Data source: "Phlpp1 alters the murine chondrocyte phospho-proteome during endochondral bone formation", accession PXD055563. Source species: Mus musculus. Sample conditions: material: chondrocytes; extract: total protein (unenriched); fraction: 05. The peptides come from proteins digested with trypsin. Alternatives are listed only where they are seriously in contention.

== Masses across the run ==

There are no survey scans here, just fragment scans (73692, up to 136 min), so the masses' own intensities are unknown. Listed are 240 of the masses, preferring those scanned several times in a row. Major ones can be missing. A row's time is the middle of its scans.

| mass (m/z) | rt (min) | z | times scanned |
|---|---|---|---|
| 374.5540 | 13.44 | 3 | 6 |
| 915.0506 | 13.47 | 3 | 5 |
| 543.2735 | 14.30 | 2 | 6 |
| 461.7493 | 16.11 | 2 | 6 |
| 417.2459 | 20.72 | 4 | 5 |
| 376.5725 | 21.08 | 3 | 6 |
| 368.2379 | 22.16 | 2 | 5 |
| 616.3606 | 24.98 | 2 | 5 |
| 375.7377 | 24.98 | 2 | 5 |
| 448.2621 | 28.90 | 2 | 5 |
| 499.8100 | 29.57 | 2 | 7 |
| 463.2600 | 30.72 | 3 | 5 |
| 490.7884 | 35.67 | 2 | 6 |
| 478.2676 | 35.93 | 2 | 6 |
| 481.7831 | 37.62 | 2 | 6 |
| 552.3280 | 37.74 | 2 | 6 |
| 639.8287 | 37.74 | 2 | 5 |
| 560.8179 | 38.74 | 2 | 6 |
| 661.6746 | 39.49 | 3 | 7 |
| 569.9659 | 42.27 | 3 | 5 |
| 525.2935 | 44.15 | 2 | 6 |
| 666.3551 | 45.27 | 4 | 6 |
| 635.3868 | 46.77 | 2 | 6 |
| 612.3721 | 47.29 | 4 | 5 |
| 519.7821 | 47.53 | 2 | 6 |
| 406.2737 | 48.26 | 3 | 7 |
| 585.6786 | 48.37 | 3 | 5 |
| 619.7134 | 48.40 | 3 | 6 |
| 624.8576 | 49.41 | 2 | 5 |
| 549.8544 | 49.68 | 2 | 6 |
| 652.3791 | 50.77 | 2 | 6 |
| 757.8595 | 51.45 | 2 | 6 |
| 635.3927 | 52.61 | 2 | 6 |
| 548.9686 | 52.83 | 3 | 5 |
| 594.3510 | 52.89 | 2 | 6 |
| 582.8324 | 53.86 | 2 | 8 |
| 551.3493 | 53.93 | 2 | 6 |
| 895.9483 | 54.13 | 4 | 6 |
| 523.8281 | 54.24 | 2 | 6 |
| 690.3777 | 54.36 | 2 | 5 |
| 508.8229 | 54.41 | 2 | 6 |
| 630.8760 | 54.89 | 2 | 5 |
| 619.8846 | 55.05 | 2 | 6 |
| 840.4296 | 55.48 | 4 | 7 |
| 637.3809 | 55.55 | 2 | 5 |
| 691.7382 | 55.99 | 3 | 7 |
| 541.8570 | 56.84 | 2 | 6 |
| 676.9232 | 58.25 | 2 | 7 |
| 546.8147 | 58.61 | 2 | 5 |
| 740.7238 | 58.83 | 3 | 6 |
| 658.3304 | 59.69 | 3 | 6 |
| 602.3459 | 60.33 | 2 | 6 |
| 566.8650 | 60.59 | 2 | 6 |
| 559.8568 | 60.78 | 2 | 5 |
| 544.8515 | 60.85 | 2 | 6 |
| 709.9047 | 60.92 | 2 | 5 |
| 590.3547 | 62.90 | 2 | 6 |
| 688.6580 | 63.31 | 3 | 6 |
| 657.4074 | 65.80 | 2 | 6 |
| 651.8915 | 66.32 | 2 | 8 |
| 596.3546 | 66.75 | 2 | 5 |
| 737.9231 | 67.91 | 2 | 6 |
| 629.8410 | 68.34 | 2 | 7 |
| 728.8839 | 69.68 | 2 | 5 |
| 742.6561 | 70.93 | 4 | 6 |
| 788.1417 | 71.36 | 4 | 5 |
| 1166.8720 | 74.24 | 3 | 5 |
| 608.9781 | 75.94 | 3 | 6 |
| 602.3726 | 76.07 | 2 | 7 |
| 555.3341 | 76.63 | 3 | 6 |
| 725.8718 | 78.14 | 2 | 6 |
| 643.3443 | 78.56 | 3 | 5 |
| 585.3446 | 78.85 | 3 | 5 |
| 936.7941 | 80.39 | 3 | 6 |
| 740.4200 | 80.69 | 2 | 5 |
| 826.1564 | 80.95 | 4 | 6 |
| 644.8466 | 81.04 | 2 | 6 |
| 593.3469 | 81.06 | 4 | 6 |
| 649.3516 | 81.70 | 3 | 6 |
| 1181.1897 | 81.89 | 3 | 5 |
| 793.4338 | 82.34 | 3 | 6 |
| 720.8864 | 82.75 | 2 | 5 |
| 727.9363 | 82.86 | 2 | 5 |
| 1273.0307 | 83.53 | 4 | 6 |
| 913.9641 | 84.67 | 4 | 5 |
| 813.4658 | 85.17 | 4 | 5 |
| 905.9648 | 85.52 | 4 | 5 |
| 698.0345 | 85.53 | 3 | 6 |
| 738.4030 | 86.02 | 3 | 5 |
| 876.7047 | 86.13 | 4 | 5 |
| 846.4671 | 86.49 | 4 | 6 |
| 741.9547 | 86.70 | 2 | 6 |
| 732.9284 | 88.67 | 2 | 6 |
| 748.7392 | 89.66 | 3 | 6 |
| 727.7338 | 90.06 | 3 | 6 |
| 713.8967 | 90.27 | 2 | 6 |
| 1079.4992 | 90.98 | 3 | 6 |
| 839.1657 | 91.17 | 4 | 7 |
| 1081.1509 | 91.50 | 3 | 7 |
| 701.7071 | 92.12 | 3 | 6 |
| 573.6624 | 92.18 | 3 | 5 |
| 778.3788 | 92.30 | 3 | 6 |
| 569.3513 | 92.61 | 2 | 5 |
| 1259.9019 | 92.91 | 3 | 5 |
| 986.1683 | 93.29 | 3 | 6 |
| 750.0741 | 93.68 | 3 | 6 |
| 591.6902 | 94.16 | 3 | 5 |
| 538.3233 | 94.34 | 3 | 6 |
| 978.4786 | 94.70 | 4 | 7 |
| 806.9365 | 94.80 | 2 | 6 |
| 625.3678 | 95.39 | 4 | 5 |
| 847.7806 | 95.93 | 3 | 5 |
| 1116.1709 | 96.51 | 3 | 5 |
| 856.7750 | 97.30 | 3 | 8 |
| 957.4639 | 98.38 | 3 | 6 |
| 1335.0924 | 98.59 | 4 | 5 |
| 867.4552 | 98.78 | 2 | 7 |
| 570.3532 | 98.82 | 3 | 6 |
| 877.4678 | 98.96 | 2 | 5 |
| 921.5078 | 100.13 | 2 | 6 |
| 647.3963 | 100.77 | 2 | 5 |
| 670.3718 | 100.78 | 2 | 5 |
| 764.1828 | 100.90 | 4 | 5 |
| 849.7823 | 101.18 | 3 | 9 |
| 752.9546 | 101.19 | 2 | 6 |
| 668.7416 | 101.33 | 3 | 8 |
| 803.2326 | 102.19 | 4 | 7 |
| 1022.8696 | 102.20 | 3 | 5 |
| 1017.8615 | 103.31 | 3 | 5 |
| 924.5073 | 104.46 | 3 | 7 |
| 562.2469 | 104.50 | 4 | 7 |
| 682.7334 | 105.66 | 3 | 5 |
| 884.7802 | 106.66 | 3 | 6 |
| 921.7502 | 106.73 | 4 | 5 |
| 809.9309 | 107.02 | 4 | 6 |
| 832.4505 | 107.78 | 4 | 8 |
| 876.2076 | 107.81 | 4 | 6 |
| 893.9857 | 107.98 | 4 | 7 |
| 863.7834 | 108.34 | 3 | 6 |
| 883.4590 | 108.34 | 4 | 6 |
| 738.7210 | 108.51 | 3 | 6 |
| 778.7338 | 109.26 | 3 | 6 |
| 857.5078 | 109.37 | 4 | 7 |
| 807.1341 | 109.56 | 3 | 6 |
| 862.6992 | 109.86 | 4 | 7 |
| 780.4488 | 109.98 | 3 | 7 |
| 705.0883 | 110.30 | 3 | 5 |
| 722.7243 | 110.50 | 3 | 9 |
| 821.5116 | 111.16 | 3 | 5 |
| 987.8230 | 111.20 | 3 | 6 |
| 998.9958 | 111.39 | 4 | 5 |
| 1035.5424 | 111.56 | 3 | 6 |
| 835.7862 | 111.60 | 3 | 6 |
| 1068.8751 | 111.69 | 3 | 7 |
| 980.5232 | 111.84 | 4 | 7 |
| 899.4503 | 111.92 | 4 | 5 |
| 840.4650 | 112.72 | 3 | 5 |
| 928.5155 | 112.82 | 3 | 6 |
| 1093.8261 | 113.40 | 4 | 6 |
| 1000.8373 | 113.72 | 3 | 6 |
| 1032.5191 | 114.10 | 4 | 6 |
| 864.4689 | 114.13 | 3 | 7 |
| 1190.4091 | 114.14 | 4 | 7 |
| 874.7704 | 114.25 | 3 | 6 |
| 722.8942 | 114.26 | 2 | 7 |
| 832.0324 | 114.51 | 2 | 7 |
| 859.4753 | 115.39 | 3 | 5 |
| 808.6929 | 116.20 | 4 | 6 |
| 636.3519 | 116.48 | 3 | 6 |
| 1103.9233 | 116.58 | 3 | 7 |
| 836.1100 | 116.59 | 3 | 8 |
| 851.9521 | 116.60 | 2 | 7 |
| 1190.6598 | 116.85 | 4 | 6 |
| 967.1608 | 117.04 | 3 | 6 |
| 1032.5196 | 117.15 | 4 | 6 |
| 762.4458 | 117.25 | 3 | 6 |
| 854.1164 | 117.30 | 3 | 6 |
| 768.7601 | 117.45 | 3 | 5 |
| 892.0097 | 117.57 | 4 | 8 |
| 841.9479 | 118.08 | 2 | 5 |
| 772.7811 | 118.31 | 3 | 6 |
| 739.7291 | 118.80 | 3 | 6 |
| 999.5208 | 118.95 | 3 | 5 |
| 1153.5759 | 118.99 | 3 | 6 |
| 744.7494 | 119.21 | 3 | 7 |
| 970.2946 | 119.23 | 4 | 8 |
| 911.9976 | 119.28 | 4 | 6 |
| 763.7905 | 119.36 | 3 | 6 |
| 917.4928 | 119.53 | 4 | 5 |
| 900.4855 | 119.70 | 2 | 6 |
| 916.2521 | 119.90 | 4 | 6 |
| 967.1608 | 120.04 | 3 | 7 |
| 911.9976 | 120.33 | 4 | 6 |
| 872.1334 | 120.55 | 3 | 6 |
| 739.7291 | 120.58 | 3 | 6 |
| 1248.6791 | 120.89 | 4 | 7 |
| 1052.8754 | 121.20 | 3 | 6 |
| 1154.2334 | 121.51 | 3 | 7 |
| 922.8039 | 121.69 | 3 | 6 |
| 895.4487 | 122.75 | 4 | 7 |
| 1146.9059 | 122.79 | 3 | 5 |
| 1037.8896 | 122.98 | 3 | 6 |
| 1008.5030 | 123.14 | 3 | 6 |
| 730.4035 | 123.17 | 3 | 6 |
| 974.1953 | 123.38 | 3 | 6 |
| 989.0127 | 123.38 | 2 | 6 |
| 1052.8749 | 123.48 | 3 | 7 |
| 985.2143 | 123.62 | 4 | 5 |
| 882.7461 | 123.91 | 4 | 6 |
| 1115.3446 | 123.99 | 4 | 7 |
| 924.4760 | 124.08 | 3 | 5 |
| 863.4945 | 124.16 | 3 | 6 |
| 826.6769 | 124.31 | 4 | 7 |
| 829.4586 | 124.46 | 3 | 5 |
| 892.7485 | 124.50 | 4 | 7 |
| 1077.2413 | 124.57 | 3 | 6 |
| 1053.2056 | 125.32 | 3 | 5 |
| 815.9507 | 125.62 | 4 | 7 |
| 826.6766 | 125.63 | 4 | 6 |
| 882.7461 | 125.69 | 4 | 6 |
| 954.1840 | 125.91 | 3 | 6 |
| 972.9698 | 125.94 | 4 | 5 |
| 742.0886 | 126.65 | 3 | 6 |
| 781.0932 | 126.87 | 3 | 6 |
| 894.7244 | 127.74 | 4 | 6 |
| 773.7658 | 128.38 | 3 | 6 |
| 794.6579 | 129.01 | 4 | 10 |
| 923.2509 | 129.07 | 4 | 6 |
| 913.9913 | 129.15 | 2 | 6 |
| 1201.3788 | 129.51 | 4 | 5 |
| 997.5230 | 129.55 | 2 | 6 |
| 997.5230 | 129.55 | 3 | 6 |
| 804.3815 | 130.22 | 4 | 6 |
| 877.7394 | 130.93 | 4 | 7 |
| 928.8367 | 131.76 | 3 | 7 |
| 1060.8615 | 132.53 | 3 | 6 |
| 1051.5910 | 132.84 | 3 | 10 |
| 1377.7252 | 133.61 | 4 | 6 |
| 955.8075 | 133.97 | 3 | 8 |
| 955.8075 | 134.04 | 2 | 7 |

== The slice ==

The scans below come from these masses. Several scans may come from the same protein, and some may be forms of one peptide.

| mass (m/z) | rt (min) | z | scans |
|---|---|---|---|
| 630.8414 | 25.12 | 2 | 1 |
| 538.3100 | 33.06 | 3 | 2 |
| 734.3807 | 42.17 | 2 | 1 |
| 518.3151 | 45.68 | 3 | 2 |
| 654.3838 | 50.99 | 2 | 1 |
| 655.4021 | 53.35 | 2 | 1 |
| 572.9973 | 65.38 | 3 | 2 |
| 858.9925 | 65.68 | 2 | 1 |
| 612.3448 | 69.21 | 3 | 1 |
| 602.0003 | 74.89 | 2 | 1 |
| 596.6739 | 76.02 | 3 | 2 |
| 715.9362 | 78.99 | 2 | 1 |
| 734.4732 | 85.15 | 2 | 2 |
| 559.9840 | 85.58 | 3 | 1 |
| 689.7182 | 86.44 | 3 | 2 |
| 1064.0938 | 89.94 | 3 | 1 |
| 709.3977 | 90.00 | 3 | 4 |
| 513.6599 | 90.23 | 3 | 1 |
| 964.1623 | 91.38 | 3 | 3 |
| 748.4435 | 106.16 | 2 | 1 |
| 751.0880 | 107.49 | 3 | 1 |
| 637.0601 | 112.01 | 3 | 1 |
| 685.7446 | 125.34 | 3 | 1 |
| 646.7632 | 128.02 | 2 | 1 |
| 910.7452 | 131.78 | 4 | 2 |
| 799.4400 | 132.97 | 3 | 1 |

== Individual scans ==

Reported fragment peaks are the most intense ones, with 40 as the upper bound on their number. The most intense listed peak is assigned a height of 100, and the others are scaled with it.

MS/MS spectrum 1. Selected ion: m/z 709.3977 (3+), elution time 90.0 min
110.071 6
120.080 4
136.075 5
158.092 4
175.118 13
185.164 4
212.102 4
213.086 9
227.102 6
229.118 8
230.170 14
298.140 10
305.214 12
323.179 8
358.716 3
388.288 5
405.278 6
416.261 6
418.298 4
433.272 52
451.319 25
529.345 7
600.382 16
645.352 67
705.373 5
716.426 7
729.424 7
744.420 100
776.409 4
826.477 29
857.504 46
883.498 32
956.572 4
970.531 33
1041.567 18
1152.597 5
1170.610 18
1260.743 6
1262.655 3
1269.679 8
Fragment matches:
175.12 → y1+ +R
416.26 → y3+ +QI
529.35 → y4+ +I
600.38 → y5+ +A
729.42 → y6+ +E
826.48 → y7+ +P
883.50 → y8+ +G
970.53 → y9+ +S
1041.57 → y10+ +A
1170.61 → y11+ +E
1269.68 → y12+ +V
433.27 → b1+ +(+304.21)-Q
645.35 → b3+ +PD
744.42 → b4+ +V
857.50 → b5+ +I
956.57 → b6+ +V
158.09 → y1-NH3+
1152.60 → y11-H2O+
405.28 → a1+
716.43 → a4+
213.09 → internal PD
227.10 → internal PE
229.12 → internal VE
298.14 → internal PEA
305.21 → tag ion
Leading candidate: (+304.21)-QPDVIVEASGPEAIQIR, secure, 99%

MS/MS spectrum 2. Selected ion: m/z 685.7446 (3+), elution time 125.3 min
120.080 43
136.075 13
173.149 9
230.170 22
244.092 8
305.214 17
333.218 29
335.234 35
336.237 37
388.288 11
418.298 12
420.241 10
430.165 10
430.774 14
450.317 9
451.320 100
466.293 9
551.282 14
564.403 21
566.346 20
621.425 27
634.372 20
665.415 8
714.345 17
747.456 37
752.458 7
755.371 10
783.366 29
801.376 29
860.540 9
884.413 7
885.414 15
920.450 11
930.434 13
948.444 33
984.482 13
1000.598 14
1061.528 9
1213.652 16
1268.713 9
Fragment matches:
451.32 → y1+ +K(+304.21)
566.35 → y2+ +D
665.42 → y3+ +V
634.37 → b3+ +(+304.21)-TID
747.46 → b4+ +I
860.54 → b5+ +L
1000.60 → b7-H2O+
305.21 → tag ion
Leading candidate: (+304.21)-TIDILASLATSVDK(+304.21), secure, 98%
Apparently also in the isolation window: (+304.21)-DMYSFLQDMGLK(+304.21) [z=3] - b2+ 551.28, y2+ 564.40, y3+ 621.43, b3+ 714.35, b4+ 801.38, b5+ 948.44, b6+ 1061.53

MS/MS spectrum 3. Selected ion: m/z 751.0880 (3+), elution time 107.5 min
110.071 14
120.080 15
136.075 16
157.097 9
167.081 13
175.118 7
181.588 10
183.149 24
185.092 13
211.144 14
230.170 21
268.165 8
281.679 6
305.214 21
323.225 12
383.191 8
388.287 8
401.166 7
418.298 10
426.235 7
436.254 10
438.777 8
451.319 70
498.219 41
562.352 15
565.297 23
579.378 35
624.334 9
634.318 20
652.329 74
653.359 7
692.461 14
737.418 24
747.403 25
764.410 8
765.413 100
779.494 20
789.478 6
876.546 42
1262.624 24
Fragment matches:
451.32 → y1+ +K(+304.21)
579.38 → y2+ +Q
692.46 → y3+ +L
779.49 → y4+ +S
876.55 → y5+ +P
438.78 → y5++
436.25 → b1+ +(+304.21)-M
565.30 → b2+ +E
652.33 → b3+ +S
765.41 → b4+ +L
1262.62 → b9+
562.35 → y2-NH3+
281.68 → y2-NH3++
634.32 → b3-H2O+
747.40 → b4-H2O+
624.33 → a3+
737.42 → a4+
157.10 → internal PS-CO
167.08 → internal PS-H2O
183.15 → internal LP-CO
185.09 → internal PS
211.14 → internal LP
268.17 → internal PLG
383.19 → internal PLGD
401.17 → internal LGDD
426.24 → internal PSLQ
498.22 → internal PLGDD
305.21 → tag ion
Leading candidate: (+304.21)-MESLPLGDDLPSLQK(+304.21), secure, 99%

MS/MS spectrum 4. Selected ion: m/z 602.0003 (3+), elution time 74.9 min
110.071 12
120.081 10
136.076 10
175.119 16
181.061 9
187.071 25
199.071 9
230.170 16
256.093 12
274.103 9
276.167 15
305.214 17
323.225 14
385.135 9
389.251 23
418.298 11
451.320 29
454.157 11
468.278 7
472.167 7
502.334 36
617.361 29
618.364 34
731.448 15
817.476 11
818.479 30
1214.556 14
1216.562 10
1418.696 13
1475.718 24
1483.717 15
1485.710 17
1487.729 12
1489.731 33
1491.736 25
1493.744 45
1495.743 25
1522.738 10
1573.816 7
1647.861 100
Fragment matches: no assignments
Leading candidate: unknown

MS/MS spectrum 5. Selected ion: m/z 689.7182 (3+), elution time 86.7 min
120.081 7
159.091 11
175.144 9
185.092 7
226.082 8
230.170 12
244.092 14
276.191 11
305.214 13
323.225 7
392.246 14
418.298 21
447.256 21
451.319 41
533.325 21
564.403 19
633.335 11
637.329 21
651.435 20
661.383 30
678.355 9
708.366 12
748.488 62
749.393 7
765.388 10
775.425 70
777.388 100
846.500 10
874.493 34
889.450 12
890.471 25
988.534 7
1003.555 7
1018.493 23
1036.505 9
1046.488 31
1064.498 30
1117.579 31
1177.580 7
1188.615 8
Fragment matches:
451.32 → y1+ +K(+304.21)
564.40 → y2+ +L
651.44 → y3+ +S
748.49 → y4+ +P
418.30 → b1+ +(+304.21)-L
533.33 → b2+ +D
661.38 → b3+ +Q
775.43 → b4+ +N
874.49 → b5+ +V
988.53 → b6+ +N
1117.58 → b7+ +E
1188.62 → b8+ +A
846.50 → a5+
185.09 → internal PS
244.09 → internal DQ
305.21 → tag ion
Leading candidate: (+304.21)-LDQNVNEAMPSLK(+304.21), secure, 99%

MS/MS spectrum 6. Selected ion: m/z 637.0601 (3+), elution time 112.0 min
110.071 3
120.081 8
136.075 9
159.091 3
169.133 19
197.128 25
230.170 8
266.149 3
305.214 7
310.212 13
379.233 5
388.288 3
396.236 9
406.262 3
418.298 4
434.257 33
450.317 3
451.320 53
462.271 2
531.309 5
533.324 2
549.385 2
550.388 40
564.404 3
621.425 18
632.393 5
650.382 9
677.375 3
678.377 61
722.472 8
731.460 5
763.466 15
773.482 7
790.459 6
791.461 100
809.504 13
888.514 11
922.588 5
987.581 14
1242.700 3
Fragment matches:
451.32 → y1+ +K(+304.21)
550.39 → y2+ +V
621.43 → y3+ +A
722.47 → y4+ +T
809.50 → y5+ +S
922.59 → y6+ +L
434.26 → b1+ +(+304.21)-E
531.31 → b2+ +P
678.38 → b3+ +F
791.46 → b4+ +I
888.51 → b5+ +P
987.58 → b6+ +V
406.26 → a1+
650.38 → a3+
763.47 → a4+
169.13 → internal PV-CO
197.13 → internal PV
310.21 → internal IPV
120.08 → immonium F
305.21 → tag ion
Leading candidate: (+304.21)-EPFIPVLSTAVK(+304.21), secure, 99%

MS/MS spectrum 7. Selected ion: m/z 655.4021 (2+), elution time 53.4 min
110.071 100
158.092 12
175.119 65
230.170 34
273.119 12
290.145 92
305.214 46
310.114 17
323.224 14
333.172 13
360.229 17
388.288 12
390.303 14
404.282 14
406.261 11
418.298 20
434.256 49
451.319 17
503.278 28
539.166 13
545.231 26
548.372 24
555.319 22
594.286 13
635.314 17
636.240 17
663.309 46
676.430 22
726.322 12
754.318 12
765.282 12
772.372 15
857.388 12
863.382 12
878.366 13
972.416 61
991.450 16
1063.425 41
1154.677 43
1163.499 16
Fragment matches:
451.32 → y1+ +K(+304.21)
676.43 → y4+ +PAG
418.30 → b1+ +(+304.21)-I
390.30 → a1+
305.21 → tag ion
Leading candidate: (+304.21)-ISEPAGK(+304.21), probable, 90%

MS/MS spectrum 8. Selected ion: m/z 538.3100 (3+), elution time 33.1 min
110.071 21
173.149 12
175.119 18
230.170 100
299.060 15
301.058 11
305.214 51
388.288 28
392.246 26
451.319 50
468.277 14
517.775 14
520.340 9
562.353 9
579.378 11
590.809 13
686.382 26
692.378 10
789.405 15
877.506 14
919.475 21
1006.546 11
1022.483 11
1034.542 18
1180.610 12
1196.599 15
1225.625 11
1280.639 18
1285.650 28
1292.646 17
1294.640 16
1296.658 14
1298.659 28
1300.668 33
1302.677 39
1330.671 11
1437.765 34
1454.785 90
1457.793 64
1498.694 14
Fragment matches:
451.32 → y1+ +K(+304.21)
579.38 → y2+ +Q
1034.54 → b6+
517.78 → b6++
877.51 → y5-NH3+
1006.55 → y6-NH3+
789.41 → b4-NH3+
562.35 → a2+
305.21 → tag ion
Leading candidate: (+304.21)-REESVEQK(+304.21), probable, 90%

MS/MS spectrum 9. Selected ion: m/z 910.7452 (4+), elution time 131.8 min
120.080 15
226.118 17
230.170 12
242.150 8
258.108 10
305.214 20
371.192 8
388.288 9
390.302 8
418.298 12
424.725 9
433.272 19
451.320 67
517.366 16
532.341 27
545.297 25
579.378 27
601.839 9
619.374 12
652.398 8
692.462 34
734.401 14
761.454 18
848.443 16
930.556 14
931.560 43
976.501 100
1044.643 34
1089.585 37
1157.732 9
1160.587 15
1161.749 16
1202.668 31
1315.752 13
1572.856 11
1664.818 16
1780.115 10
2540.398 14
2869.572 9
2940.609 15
Fragment matches:
451.32 → y1+ +K(+304.21)
579.38 → y2+ +Q
692.46 → y3+ +L
433.27 → b1+ +(+304.21)-Q
532.34 → b2+ +V
619.37 → b3+ +S
734.40 → b4+ +D
848.44 → b5+ +N
976.50 → b6+ +Q
1089.59 → b7+ +L
1202.67 → b8+ +L
1315.75 → b9+ +L
1572.86 → b11+ +QE
242.15 → internal QL
258.11 → internal QE
371.19 → internal LQE
120.08 → immonium F
305.21 → tag ion
Leading candidate: (+304.21)-QVSDNQLLLQELGSGDGVIMAFDNVLQK(+304.21), probable, 90%

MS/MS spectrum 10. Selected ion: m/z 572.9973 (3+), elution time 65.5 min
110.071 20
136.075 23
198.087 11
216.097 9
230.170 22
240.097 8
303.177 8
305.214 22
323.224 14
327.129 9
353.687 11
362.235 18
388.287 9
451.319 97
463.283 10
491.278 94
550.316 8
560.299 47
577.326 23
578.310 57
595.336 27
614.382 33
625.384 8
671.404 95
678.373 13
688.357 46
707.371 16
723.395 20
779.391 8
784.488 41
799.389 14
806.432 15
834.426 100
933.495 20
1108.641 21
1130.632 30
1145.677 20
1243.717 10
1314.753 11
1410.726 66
Fragment matches:
451.32 → y1+ +K(+304.21)
614.38 → y2+ +Y
671.40 → y3+ +G
784.49 → y4+ +L
678.37 → y9++
362.24 → b1+ +(+304.21)-G
491.28 → b2+ +E
578.31 → b3+ +S
834.43 → b5+ +QQ
933.50 → b6+ +V
560.30 → b3-H2O+
688.36 → b4-H2O+
463.28 → a2+
550.32 → a3+
806.43 → a5+
198.09 → internal SQ-H2O
216.10 → internal SQ
136.08 → immonium Y
305.21 → tag ion
Leading candidate: (+304.21)-GESQQVLGYK(+304.21), secure, 99%

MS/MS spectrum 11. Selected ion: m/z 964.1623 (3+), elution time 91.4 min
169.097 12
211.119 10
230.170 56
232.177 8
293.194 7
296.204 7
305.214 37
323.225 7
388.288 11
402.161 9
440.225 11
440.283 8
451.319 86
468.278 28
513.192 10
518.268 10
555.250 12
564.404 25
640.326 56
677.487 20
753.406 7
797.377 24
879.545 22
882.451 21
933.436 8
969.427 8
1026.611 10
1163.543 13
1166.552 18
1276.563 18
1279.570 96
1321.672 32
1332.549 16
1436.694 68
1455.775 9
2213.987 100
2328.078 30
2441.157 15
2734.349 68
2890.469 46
Fragment matches:
451.32 → y1+ +K(+304.21)
564.40 → y2+ +I
677.49 → y3+ +I
879.55 → y5+ +SD
1026.61 → y6+ +F
468.28 → b1+ +(+304.21)-Y
640.33 → b3+ +GD
753.41 → b4+ +L
882.45 → b5+ +E
1321.67 → b9+
1436.69 → b10+ +D
2213.99 → b17+
2890.47 → precursor+
440.23 → internal ARPD
513.19 → internal PDDGQ
305.21 → tag ion
Leading candidate: (+304.21)-YGDLEARPDDGQNEFSDIIK(+304.21), secure, 99%

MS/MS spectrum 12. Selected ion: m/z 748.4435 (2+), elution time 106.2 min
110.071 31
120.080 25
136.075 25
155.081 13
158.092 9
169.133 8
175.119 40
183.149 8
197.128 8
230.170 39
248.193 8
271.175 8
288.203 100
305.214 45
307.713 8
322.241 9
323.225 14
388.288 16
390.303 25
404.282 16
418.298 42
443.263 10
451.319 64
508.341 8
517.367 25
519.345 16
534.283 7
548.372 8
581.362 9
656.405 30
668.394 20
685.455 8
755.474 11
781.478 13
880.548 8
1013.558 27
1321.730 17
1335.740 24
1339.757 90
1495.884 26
Fragment matches:
175.12 → y1+ +R
288.20 → y2+ +L
418.30 → b1+ +(+304.21)-L
581.36 → b2+ +Y
668.39 → b3+ +S
781.48 → b4+ +L
880.55 → b5+ +V
158.09 → y1-NH3+
271.18 → y2-NH3+
390.30 → a1+
1495.88 → precursor+
136.08 → immonium Y
305.21 → tag ion
Leading candidate: (+304.21)-LYSLVNVDLR, secure, 99%

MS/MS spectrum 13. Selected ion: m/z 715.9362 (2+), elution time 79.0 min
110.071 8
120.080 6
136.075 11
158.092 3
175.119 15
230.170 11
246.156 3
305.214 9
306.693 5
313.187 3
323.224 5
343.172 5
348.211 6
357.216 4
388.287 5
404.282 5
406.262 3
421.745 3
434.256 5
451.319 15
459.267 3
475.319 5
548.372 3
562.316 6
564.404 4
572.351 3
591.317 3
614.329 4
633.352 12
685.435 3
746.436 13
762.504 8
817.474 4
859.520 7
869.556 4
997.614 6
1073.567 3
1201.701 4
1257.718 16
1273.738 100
Fragment matches:
175.12 → y1+ +R
246.16 → y2+ +A
459.27 → y4+ +VN
572.35 → y5+ +L
685.44 → y6+ +I
869.56 → y8+ +AI
997.61 → y9+ +Q
434.26 → b1+ +(+304.21)-E
562.32 → b2+ +Q
633.35 → b3+ +A
746.44 → b4+ +I
859.52 → b5+ +I
158.09 → y1-NH3+
343.17 → y3-NH3+
406.26 → a1+
313.19 → internal QAI
305.21 → tag ion
Leading candidate: (+304.21)-EQAIILVNAR, secure, 99%

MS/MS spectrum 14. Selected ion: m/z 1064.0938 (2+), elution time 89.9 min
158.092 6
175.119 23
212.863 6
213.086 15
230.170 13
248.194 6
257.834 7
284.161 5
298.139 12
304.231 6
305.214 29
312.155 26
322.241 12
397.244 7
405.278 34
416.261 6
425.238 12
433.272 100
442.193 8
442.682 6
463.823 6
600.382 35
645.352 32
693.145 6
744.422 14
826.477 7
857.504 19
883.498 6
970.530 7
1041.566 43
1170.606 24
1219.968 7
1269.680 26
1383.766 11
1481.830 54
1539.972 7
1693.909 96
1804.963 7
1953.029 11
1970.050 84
Fragment matches:
175.12 → y1+ +R
416.26 → y3+ +QI
600.38 → y5+ +AI
826.48 → y7+ +PE
883.50 → y8+ +G
970.53 → y9+ +S
1041.57 → y10+ +A
1170.61 → y11+ +E
1269.68 → y12+ +V
1481.83 → y14+ +VI
1693.91 → y16+ +PD
433.27 → b1+ +(+304.21)-Q
645.35 → b3+ +PD
744.42 → b4+ +V
857.50 → b5+ +I
158.09 → y1-NH3+
405.28 → a1+
213.09 → internal PD
298.14 → internal PEA
312.16 → internal PDV
425.24 → internal PDVI
305.21 → tag ion
Leading candidate: (+304.21)-QPDVIVEASGPEAIQIR via the M+1 peak, secure, 99%

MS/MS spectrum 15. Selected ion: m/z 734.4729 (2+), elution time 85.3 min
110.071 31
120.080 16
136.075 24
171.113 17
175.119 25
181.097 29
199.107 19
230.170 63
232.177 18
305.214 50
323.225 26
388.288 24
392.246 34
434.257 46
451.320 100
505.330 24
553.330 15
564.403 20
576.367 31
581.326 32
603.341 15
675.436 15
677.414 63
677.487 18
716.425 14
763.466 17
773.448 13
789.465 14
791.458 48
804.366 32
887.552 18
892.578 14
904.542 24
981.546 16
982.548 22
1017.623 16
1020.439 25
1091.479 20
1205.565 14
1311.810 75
Fragment matches:
451.32 → y1+ +K(+304.21)
564.40 → y2+ +I
677.49 → y3+ +L
892.58 → y5+ +SQ
392.25 → b1+ +(+304.21)-S
505.33 → b2+ +L
576.37 → b3+ +A
791.46 → b5+ +SQ
904.54 → b6+ +L
1017.62 → b7+ +I
773.45 → b5-H2O+
763.47 → a5+
305.21 → tag ion
Leading candidate: (+304.21)-SLASQLIK(+304.21), secure, 99%

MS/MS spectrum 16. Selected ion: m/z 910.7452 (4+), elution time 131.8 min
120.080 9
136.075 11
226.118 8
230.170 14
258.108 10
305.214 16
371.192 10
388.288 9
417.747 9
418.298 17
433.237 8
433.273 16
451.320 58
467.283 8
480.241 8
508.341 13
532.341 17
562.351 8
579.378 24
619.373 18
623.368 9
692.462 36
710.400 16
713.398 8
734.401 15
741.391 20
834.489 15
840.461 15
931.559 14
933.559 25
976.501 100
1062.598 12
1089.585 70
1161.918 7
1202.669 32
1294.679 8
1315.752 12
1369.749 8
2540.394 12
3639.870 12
The same precursor as scan 9 and at about the same time. Recurring here: scan 9's b4+, b6+, b7+, b8+, b9+, y1+, y2+ and y3+.
Fragment matches:
451.32 → y1+ +K(+304.21)
579.38 → y2+ +Q
692.46 → y3+ +L
1369.75 → y9+
433.27 → b1+ +(+304.21)-Q
532.34 → b2+ +V
619.37 → b3+ +S
734.40 → b4+ +D
976.50 → b6+ +NQ
1089.59 → b7+ +L
1202.67 → b8+ +L
1315.75 → b9+ +L
562.35 → y2-NH3+
258.11 → internal QE
371.19 → internal LQE
120.08 → immonium F
305.21 → tag ion
Leading candidate: (+304.21)-QVSDNQLLLQELGSGDGVIMAFDNVLQK(+304.21), probable, 90%

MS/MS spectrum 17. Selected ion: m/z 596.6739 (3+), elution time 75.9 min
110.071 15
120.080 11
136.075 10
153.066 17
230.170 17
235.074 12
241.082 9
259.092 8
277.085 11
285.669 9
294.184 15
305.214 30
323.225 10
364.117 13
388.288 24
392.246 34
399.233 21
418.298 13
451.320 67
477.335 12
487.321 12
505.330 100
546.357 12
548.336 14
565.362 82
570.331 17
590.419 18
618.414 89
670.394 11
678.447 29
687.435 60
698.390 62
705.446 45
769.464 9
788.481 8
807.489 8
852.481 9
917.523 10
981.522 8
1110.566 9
Fragment matches:
451.32 → y1+ +K(+304.21)
565.36 → y2+ +N
678.45 → y3+ +I
807.49 → y4+ +E
392.25 → b1+ +(+304.21)-S
505.33 → b2+ +L
618.41 → b3+ +I
705.45 → b4+ +S
852.48 → b5+ +M(+15.99)
981.52 → b6+ +E
1110.57 → b7+ +E
548.34 → y2-NH3+
487.32 → b2-H2O+
687.44 → b4-H2O+
788.48 → b5-CH4SO+
917.52 → b6-CH4SO+
477.34 → a2+
590.42 → a3+
235.07 → internal SM(+15.99)
241.08 → internal EE-H2O
259.09 → internal EE
277.09 → internal M(+15.99)E
364.12 → internal SM(+15.99)E
305.21 → tag ion
Leading candidate: (+304.21)-SLISM(+15.99)EEINK(+304.21), secure, 99%

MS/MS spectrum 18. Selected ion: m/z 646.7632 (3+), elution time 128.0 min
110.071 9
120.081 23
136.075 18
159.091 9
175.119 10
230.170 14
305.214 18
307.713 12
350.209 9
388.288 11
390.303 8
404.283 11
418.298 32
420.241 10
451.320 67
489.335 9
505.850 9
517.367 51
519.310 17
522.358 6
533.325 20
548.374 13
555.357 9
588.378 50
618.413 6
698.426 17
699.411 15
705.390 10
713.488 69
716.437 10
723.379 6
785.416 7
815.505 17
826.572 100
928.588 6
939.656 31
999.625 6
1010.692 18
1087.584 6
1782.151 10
Fragment matches:
451.32 → y1+ +K(+304.21)
588.38 → y2+ +H
716.44 → y3+ +Q
815.51 → y4+ +V
928.59 → y5+ +I
999.63 → y6+ +A
418.30 → b1+ +(+304.21)-L
517.37 → b2+ +V
713.49 → b4+ +PV
826.57 → b5+ +L
939.66 → b6+ +L
1010.69 → b7+ +A
698.43 → y3-H2O+
699.41 → y3-NH3+
350.21 → y3-NH3++
390.30 → a1+
110.07 → immonium H
305.21 → tag ion
Leading candidate: (+304.21)-LVPVLLAIVQHK(+304.21), secure, 99%

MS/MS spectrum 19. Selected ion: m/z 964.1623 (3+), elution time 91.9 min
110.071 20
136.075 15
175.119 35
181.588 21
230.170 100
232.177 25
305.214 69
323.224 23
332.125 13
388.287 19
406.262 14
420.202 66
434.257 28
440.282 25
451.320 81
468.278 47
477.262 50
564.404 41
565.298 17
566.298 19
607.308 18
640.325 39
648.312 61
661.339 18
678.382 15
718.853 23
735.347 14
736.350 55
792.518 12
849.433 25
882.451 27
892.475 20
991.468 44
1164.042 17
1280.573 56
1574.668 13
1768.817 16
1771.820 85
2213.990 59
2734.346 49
The same precursor as scan 11. The peaks in common include that scan's b1+, b3+, b5+, b17+, y1+ and y2+.
Fragment matches:
451.32 → y1+ +K(+304.21)
564.40 → y2+ +I
792.52 → y4+ +DI
468.28 → b1+ +(+304.21)-Y
640.33 → b3+ +GD
882.45 → b5+ +LE
661.34 → b9++
718.85 → b10++ +D
2213.99 → b17+
1164.04 → b18++ +I
136.08 → immonium Y
305.21 → tag ion
Leading candidate: (+304.21)-YGDLEARPDDGQNEFSDIIK(+304.21), secure, 99%

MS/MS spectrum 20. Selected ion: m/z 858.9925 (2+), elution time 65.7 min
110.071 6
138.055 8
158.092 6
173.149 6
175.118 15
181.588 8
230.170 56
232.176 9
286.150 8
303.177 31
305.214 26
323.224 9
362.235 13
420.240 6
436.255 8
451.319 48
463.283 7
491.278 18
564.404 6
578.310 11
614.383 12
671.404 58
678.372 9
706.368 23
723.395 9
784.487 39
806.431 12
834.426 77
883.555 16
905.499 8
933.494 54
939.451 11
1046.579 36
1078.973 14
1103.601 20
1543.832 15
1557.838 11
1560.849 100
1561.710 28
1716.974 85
The same neutral mass as scan 10, in a different charge state and at about the same time. The peaks in common include scan 10's b3+, b5+, b6+, y1+, y2+, y3+, y4+ and y9++.
Fragment matches:
451.32 → y1+ +K(+304.21)
614.38 → y2+ +Y
671.40 → y3+ +G
784.49 → y4+ +L
883.56 → y5+ +V
678.37 → y9++
362.24 → b1+ +(+304.21)-G
491.28 → b2+ +E
578.31 → b3+ +S
706.37 → b4+ +Q
834.43 → b5+ +Q
933.49 → b6+ +V
1046.58 → b7+ +L
1103.60 → b8+ +G
463.28 → a2+
806.43 → a5+
905.50 → a6+
1716.97 → precursor+
305.21 → tag ion
Leading candidate: (+304.21)-GESQQVLGYK(+304.21), secure, 99%

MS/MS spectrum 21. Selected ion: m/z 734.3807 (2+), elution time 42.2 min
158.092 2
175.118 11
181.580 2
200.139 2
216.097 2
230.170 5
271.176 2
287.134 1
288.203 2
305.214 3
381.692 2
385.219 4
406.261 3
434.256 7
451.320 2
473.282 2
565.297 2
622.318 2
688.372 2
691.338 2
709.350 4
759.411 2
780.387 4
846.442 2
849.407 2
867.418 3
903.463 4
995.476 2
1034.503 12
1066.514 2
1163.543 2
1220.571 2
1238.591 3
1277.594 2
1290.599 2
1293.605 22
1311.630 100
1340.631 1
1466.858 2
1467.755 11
Fragment matches:
175.12 → y1+ +R
288.20 → y2+ +I
473.28 → y4+ +AN
688.37 → y6+ +SQ
759.41 → y7+ +A
846.44 → y8+ +S
903.46 → y9+ +G
1034.50 → y10+ +M
434.26 → b1+ +(+304.21)-E
565.30 → b2+ +M
622.32 → b3+ +G
709.35 → b4+ +S
780.39 → b5+ +A
867.42 → b6+ +S
995.48 → b7+ +Q
1066.51 → b8+ +A
158.09 → y1-NH3+
271.18 → y2-NH3+
385.22 → y3-NH3+
691.34 → b4-H2O+
849.41 → b6-H2O+
406.26 → a1+
1467.76 → precursor+
216.10 → internal GSA
287.13 → internal ASQ
305.21 → tag ion
Leading candidate: (+304.21)-EMGSASQANIR, secure, 99%

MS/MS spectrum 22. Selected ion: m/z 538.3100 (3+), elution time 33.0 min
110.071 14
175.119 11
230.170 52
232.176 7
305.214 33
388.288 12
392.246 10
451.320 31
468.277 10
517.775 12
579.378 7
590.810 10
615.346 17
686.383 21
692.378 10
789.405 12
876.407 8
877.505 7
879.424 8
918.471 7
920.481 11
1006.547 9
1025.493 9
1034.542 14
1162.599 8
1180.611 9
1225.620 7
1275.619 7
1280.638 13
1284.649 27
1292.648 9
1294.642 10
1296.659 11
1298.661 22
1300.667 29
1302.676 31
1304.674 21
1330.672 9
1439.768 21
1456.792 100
Same precursor as scan 8 and at about the same time. Shared peaks include scan 8's b6+, b6++, y1+ and y2+.
Fragment matches:
451.32 → y1+ +K(+304.21)
579.38 → y2+ +Q
1034.54 → b6+
517.78 → b6++
1162.60 → b7+ +Q
789.41 → b4-NH3+
1006.55 → a6+
305.21 → tag ion
Leading candidate: (+304.21)-REESVEQK(+304.21), probable, 90%

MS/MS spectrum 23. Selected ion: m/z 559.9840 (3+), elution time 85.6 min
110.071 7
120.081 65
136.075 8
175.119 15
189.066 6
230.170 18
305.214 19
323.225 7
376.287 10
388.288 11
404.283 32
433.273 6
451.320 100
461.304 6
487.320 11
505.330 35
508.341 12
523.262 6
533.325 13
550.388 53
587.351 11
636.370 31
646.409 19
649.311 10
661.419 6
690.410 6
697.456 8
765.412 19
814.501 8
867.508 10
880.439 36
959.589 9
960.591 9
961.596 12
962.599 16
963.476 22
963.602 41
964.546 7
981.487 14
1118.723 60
Fragment matches:
451.32 → y1+ +K(+304.21)
550.39 → y2+ +V
697.46 → y3+ +F
404.28 → b1+ +(+304.21)-V
505.33 → b2+ +T
636.37 → b3+ +M
765.41 → b4+ +E
880.44 → b5+ +D
981.49 → b6+ +T
487.32 → b2-H2O+
963.48 → b6-H2O+
376.29 → a1+
120.08 → immonium F
305.21 → tag ion
Leading candidate: (+304.21)-VTMEDTFVK(+304.21), secure, 99%

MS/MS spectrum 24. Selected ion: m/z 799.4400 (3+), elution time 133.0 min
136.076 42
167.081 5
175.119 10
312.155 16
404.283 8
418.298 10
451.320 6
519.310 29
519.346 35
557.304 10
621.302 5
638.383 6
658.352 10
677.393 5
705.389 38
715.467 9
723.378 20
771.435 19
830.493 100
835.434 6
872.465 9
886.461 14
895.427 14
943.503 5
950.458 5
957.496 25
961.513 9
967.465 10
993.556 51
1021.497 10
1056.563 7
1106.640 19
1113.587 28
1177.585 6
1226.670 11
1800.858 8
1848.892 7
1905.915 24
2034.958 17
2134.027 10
Fragment matches:
175.12 → y1+ +R
621.30 → y5+
835.43 → y7+ +LT
950.46 → y8+ +D
1021.50 → y9+ +A
1177.59 → y11+ +GV
418.30 → b1+ +(+304.21)-L
519.35 → b2+ +T
715.47 → b4+ +PV
830.49 → b5+ +D
993.56 → b6+ +Y
1106.64 → b7+ +L
557.30 → y5-CH4SO+
658.35 → y6-CH4SO+
771.44 → y7-CH4SO+
886.46 → y8-CH4SO+
957.50 → y9-CH4SO+
1056.56 → y10-CH4SO+
1113.59 → y11-CH4SO+
1226.67 → y12-CH4SO+
312.16 → internal PVD
136.08 → immonium Y
Leading candidate: (+304.21)-LTPVDYLLGVADLTGELM(+15.99)R, secure, 99%

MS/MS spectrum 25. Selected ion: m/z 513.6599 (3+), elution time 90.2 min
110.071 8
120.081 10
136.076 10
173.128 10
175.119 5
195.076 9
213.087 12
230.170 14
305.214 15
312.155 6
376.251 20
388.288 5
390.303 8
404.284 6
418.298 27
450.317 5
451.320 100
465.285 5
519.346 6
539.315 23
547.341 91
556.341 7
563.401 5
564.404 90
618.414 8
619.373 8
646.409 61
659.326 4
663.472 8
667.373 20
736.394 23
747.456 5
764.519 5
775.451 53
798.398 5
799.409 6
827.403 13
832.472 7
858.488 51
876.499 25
Fragment matches:
451.32 → y1+ +K(+304.21)
564.40 → y2+ +I
663.47 → y3+ +V
764.52 → y4+ +T
418.30 → b1+ +(+304.21)-L
547.34 → b2+ +E
646.41 → b3+ +V
775.45 → b4+ +E
876.50 → b5+ +T
858.49 → b5-H2O+
390.30 → a1+
519.35 → a2+
618.41 → a3+
747.46 → a4+
305.21 → tag ion
Leading candidate: (+304.21)-LEVETVIK(+304.21), secure, 99%

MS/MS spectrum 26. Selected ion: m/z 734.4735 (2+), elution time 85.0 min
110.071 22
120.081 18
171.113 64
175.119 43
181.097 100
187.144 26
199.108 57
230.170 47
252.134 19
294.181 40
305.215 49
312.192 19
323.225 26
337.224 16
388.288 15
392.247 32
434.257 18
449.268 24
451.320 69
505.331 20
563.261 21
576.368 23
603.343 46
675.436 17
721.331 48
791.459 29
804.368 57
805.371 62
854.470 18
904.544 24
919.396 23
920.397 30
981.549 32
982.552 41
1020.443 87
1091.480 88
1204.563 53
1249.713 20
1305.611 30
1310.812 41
Same precursor as scan 15 and at about the same time. The peaks in common include that scan's b1+, b2+, b3+, b5+, b6+ and y1+.
Fragment matches:
451.32 → y1+ +K(+304.21)
392.25 → b1+ +(+304.21)-S
505.33 → b2+ +L
576.37 → b3+ +A
791.46 → b5+ +SQ
904.54 → b6+ +L
305.22 → tag ion
Leading candidate: (+304.21)-SLASQLIK(+304.21), probable, 90%

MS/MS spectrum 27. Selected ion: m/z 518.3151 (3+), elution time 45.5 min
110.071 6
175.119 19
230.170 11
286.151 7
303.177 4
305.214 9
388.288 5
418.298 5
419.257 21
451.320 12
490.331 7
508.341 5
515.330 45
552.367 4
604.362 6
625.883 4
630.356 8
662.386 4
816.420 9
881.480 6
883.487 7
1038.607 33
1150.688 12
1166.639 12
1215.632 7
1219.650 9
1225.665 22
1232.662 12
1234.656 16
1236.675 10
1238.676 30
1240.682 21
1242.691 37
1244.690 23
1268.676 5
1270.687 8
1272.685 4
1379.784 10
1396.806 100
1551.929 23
Fragment matches:
175.12 → y1+ +R
303.18 → y2+ +Q
515.33 → y4+ +LV
630.36 → y5+ +D
816.42 → y7+ +GE
1038.61 → b4+
625.88 → b6++ +LV
286.15 → y2-NH3+
305.21 → tag ion
Leading candidate: (+304.21)-K(+304.21)GEDLVQR, secure, 99%

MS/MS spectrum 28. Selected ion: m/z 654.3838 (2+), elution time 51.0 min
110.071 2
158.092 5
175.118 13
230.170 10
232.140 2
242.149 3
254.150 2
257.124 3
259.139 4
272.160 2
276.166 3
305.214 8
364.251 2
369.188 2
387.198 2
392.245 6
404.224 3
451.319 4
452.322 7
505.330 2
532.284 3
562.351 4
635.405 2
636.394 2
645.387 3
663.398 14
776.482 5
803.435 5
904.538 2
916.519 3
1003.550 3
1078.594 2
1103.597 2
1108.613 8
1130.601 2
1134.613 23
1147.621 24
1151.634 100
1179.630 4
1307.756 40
Fragment matches:
175.12 → y1+ +R
276.17 → y2+ +T
404.22 → y3+ +Q
532.28 → y4+ +Q
803.44 → y7+ +GTI
916.52 → y8+ +L
392.25 → b1+ +(+304.21)-S
505.33 → b2+ +L
562.35 → b3+ +G
663.40 → b4+ +T
776.48 → b5+ +I
904.54 → b6+ +Q
158.09 → y1-NH3+
259.14 → y2-NH3+
387.20 → y3-NH3+
364.25 → a1+
635.41 → a4+
1307.76 → precursor+
254.15 → internal LGT-H2O
272.16 → internal LGT
305.21 → tag ion
Leading candidate: (+304.21)-SLGTIQQTR, secure, 99%

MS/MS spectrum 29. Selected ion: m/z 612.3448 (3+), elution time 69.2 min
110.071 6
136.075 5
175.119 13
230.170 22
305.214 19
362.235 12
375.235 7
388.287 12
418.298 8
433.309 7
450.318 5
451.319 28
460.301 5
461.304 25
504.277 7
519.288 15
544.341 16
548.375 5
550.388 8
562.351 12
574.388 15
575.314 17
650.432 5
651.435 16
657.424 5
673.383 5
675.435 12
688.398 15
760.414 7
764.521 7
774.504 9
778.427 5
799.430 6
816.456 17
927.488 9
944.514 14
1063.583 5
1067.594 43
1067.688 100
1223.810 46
Fragment matches:
175.12 → y1+ +R
375.24 → y3+ +VT
504.28 → y4+ +E
575.31 → y5+ +A
688.40 → y6+ +L
816.46 → y7+ +Q
944.51 → y8+ +Q
562.35 → b2+ +EK(+304.21)
778.43 → b4+ +ES
799.43 → y7-NH3+
927.49 → y8-NH3+
544.34 → b2-H2O+
673.38 → b3-H2O+
760.41 → b4-H2O+
305.21 → tag ion
Leading candidate: EK(+304.21)ESLQQLAEVTR, secure, 99%

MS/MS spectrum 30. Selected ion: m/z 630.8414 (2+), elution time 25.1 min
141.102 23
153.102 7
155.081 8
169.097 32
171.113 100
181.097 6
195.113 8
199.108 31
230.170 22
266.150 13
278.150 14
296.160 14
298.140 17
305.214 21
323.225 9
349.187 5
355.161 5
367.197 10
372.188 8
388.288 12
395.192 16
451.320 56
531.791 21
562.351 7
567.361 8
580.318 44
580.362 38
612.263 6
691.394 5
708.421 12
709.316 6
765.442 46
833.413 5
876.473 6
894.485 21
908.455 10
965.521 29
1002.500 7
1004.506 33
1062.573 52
Fragment matches:
451.32 → y1+ +K(+304.21)
580.36 → y2+ +E
708.42 → y3+ +Q
765.44 → y4+ +G
894.49 → y5+ +E
965.52 → y6+ +A
1062.57 → y7+ +P
531.79 → y7++
580.32 → y8++ +P
199.11 → b2+ +TP
296.16 → b3+ +P
367.20 → b4+ +A
562.35 → y2-H2O+
691.39 → y3-NH3+
876.47 → y5-H2O+
181.10 → b2-H2O+
278.15 → b3-H2O+
349.19 → b4-H2O+
171.11 → a2+
141.10 → internal PA-CO
169.10 → internal PA
195.11 → internal PP
266.15 → internal PPA
298.14 → internal PAE
355.16 → internal PAEG
395.19 → internal PPAE
612.26 → internal PAEGQE
305.21 → tag ion
Leading candidate: TPPAEGQEK(+304.21), secure, 99%

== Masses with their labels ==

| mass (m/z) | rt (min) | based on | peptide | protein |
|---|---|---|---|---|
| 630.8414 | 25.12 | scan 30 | TPPAEGQEK(+304.21) | Tsnax |
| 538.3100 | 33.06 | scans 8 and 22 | (+304.21)-REESVEQK(+304.21) | Bptf |
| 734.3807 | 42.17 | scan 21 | (+304.21)-EMGSASQANIR | Heatr1 |
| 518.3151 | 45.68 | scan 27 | (+304.21)-K(+304.21)GEDLVQR | Utrn |
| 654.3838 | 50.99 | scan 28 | (+304.21)-SLGTIQQTR | Heatr1 |
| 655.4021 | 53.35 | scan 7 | (+304.21)-ISEPAGK(+304.21) | Bptf |
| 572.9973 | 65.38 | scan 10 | (+304.21)-GESQQVLGYK(+304.21) | Utrn |
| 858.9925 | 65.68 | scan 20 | (+304.21)-GESQQVLGYK(+304.21) | Utrn |
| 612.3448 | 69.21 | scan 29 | EK(+304.21)ESLQQLAEVTR | Prkcsh |
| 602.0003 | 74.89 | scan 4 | unknown | - |
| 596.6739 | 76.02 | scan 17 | (+304.21)-SLISM(+15.99)EEINK(+304.21) | Tsnax |
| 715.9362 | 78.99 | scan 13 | (+304.21)-EQAIILVNAR | Utrn |
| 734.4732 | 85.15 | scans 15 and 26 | (+304.21)-SLASQLIK(+304.21) | Heatr1 |
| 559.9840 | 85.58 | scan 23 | (+304.21)-VTMEDTFVK(+304.21) | Heatr1 |
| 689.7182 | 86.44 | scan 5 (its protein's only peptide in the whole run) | (+304.21)-LDQNVNEAMPSLK(+304.21) | Kct2 (or a close relative) (rests on one peptide) |
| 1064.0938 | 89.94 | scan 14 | (+304.21)-QPDVIVEASGPEAIQIR via the M+1 peak | Utrn |
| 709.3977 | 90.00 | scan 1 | (+304.21)-QPDVIVEASGPEAIQIR | Utrn |
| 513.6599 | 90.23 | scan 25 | (+304.21)-LEVETVIK(+304.21) | Utrn |
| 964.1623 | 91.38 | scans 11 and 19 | (+304.21)-YGDLEARPDDGQNEFSDIIK(+304.21) | Utrn |
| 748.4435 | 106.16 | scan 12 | (+304.21)-LYSLVNVDLR | Nisch |
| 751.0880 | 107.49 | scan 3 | (+304.21)-MESLPLGDDLPSLQK(+304.21) | Utrn |
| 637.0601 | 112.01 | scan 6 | (+304.21)-EPFIPVLSTAVK(+304.21) | Heatr1 |
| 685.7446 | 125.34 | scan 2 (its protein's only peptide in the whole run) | (+304.21)-TIDILASLATSVDK(+304.21) | Tubgcp2 (rests on one peptide) |
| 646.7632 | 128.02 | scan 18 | (+304.21)-LVPVLLAIVQHK(+304.21) | Heatr1 |
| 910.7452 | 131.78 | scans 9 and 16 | (+304.21)-QVSDNQLLLQELGSGDGVIMAFDNVLQK(+304.21) | Utrn |
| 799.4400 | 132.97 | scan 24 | (+304.21)-LTPVDYLLGVADLTGELM(+15.99)R | Tsnax |

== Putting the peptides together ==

- Scans 1, 3, 9, 10, 11, 13, 14, 16, 19, 20, 25 and 27: 8 peptides of Utrophin (Utrn, E9Q6R7). These scans cover residues 4-23, 444-458, 1490-1497, 1709-1718, 1931-1947, 2038-2045, 2081-2090 and 2371-2398 of its 3430 residues.
- Scans 6, 15, 18, 21, 23, 26 and 28: 6 peptides of HEAT repeat-containing protein 1 (Heatr1, G3X9B1). These scans cover residues 272-288, 1173-1181, 1643-1654, 1686-1697 and 1794-1804 of its 2143 residues.
- Scans 7, 8 and 22: 2 peptides of Bromodomain PHD finger transcription factor (Bptf, A2A654). These scans cover residues 1321-1327 and 2708-2715 of its 3036 residues.
- Scans 17, 24 and 30: 3 peptides of Translin-associated protein X (Tsnax, Q9QZE7). These scans cover residues 141-150, 165-173 and 182-200 of its 290 residues.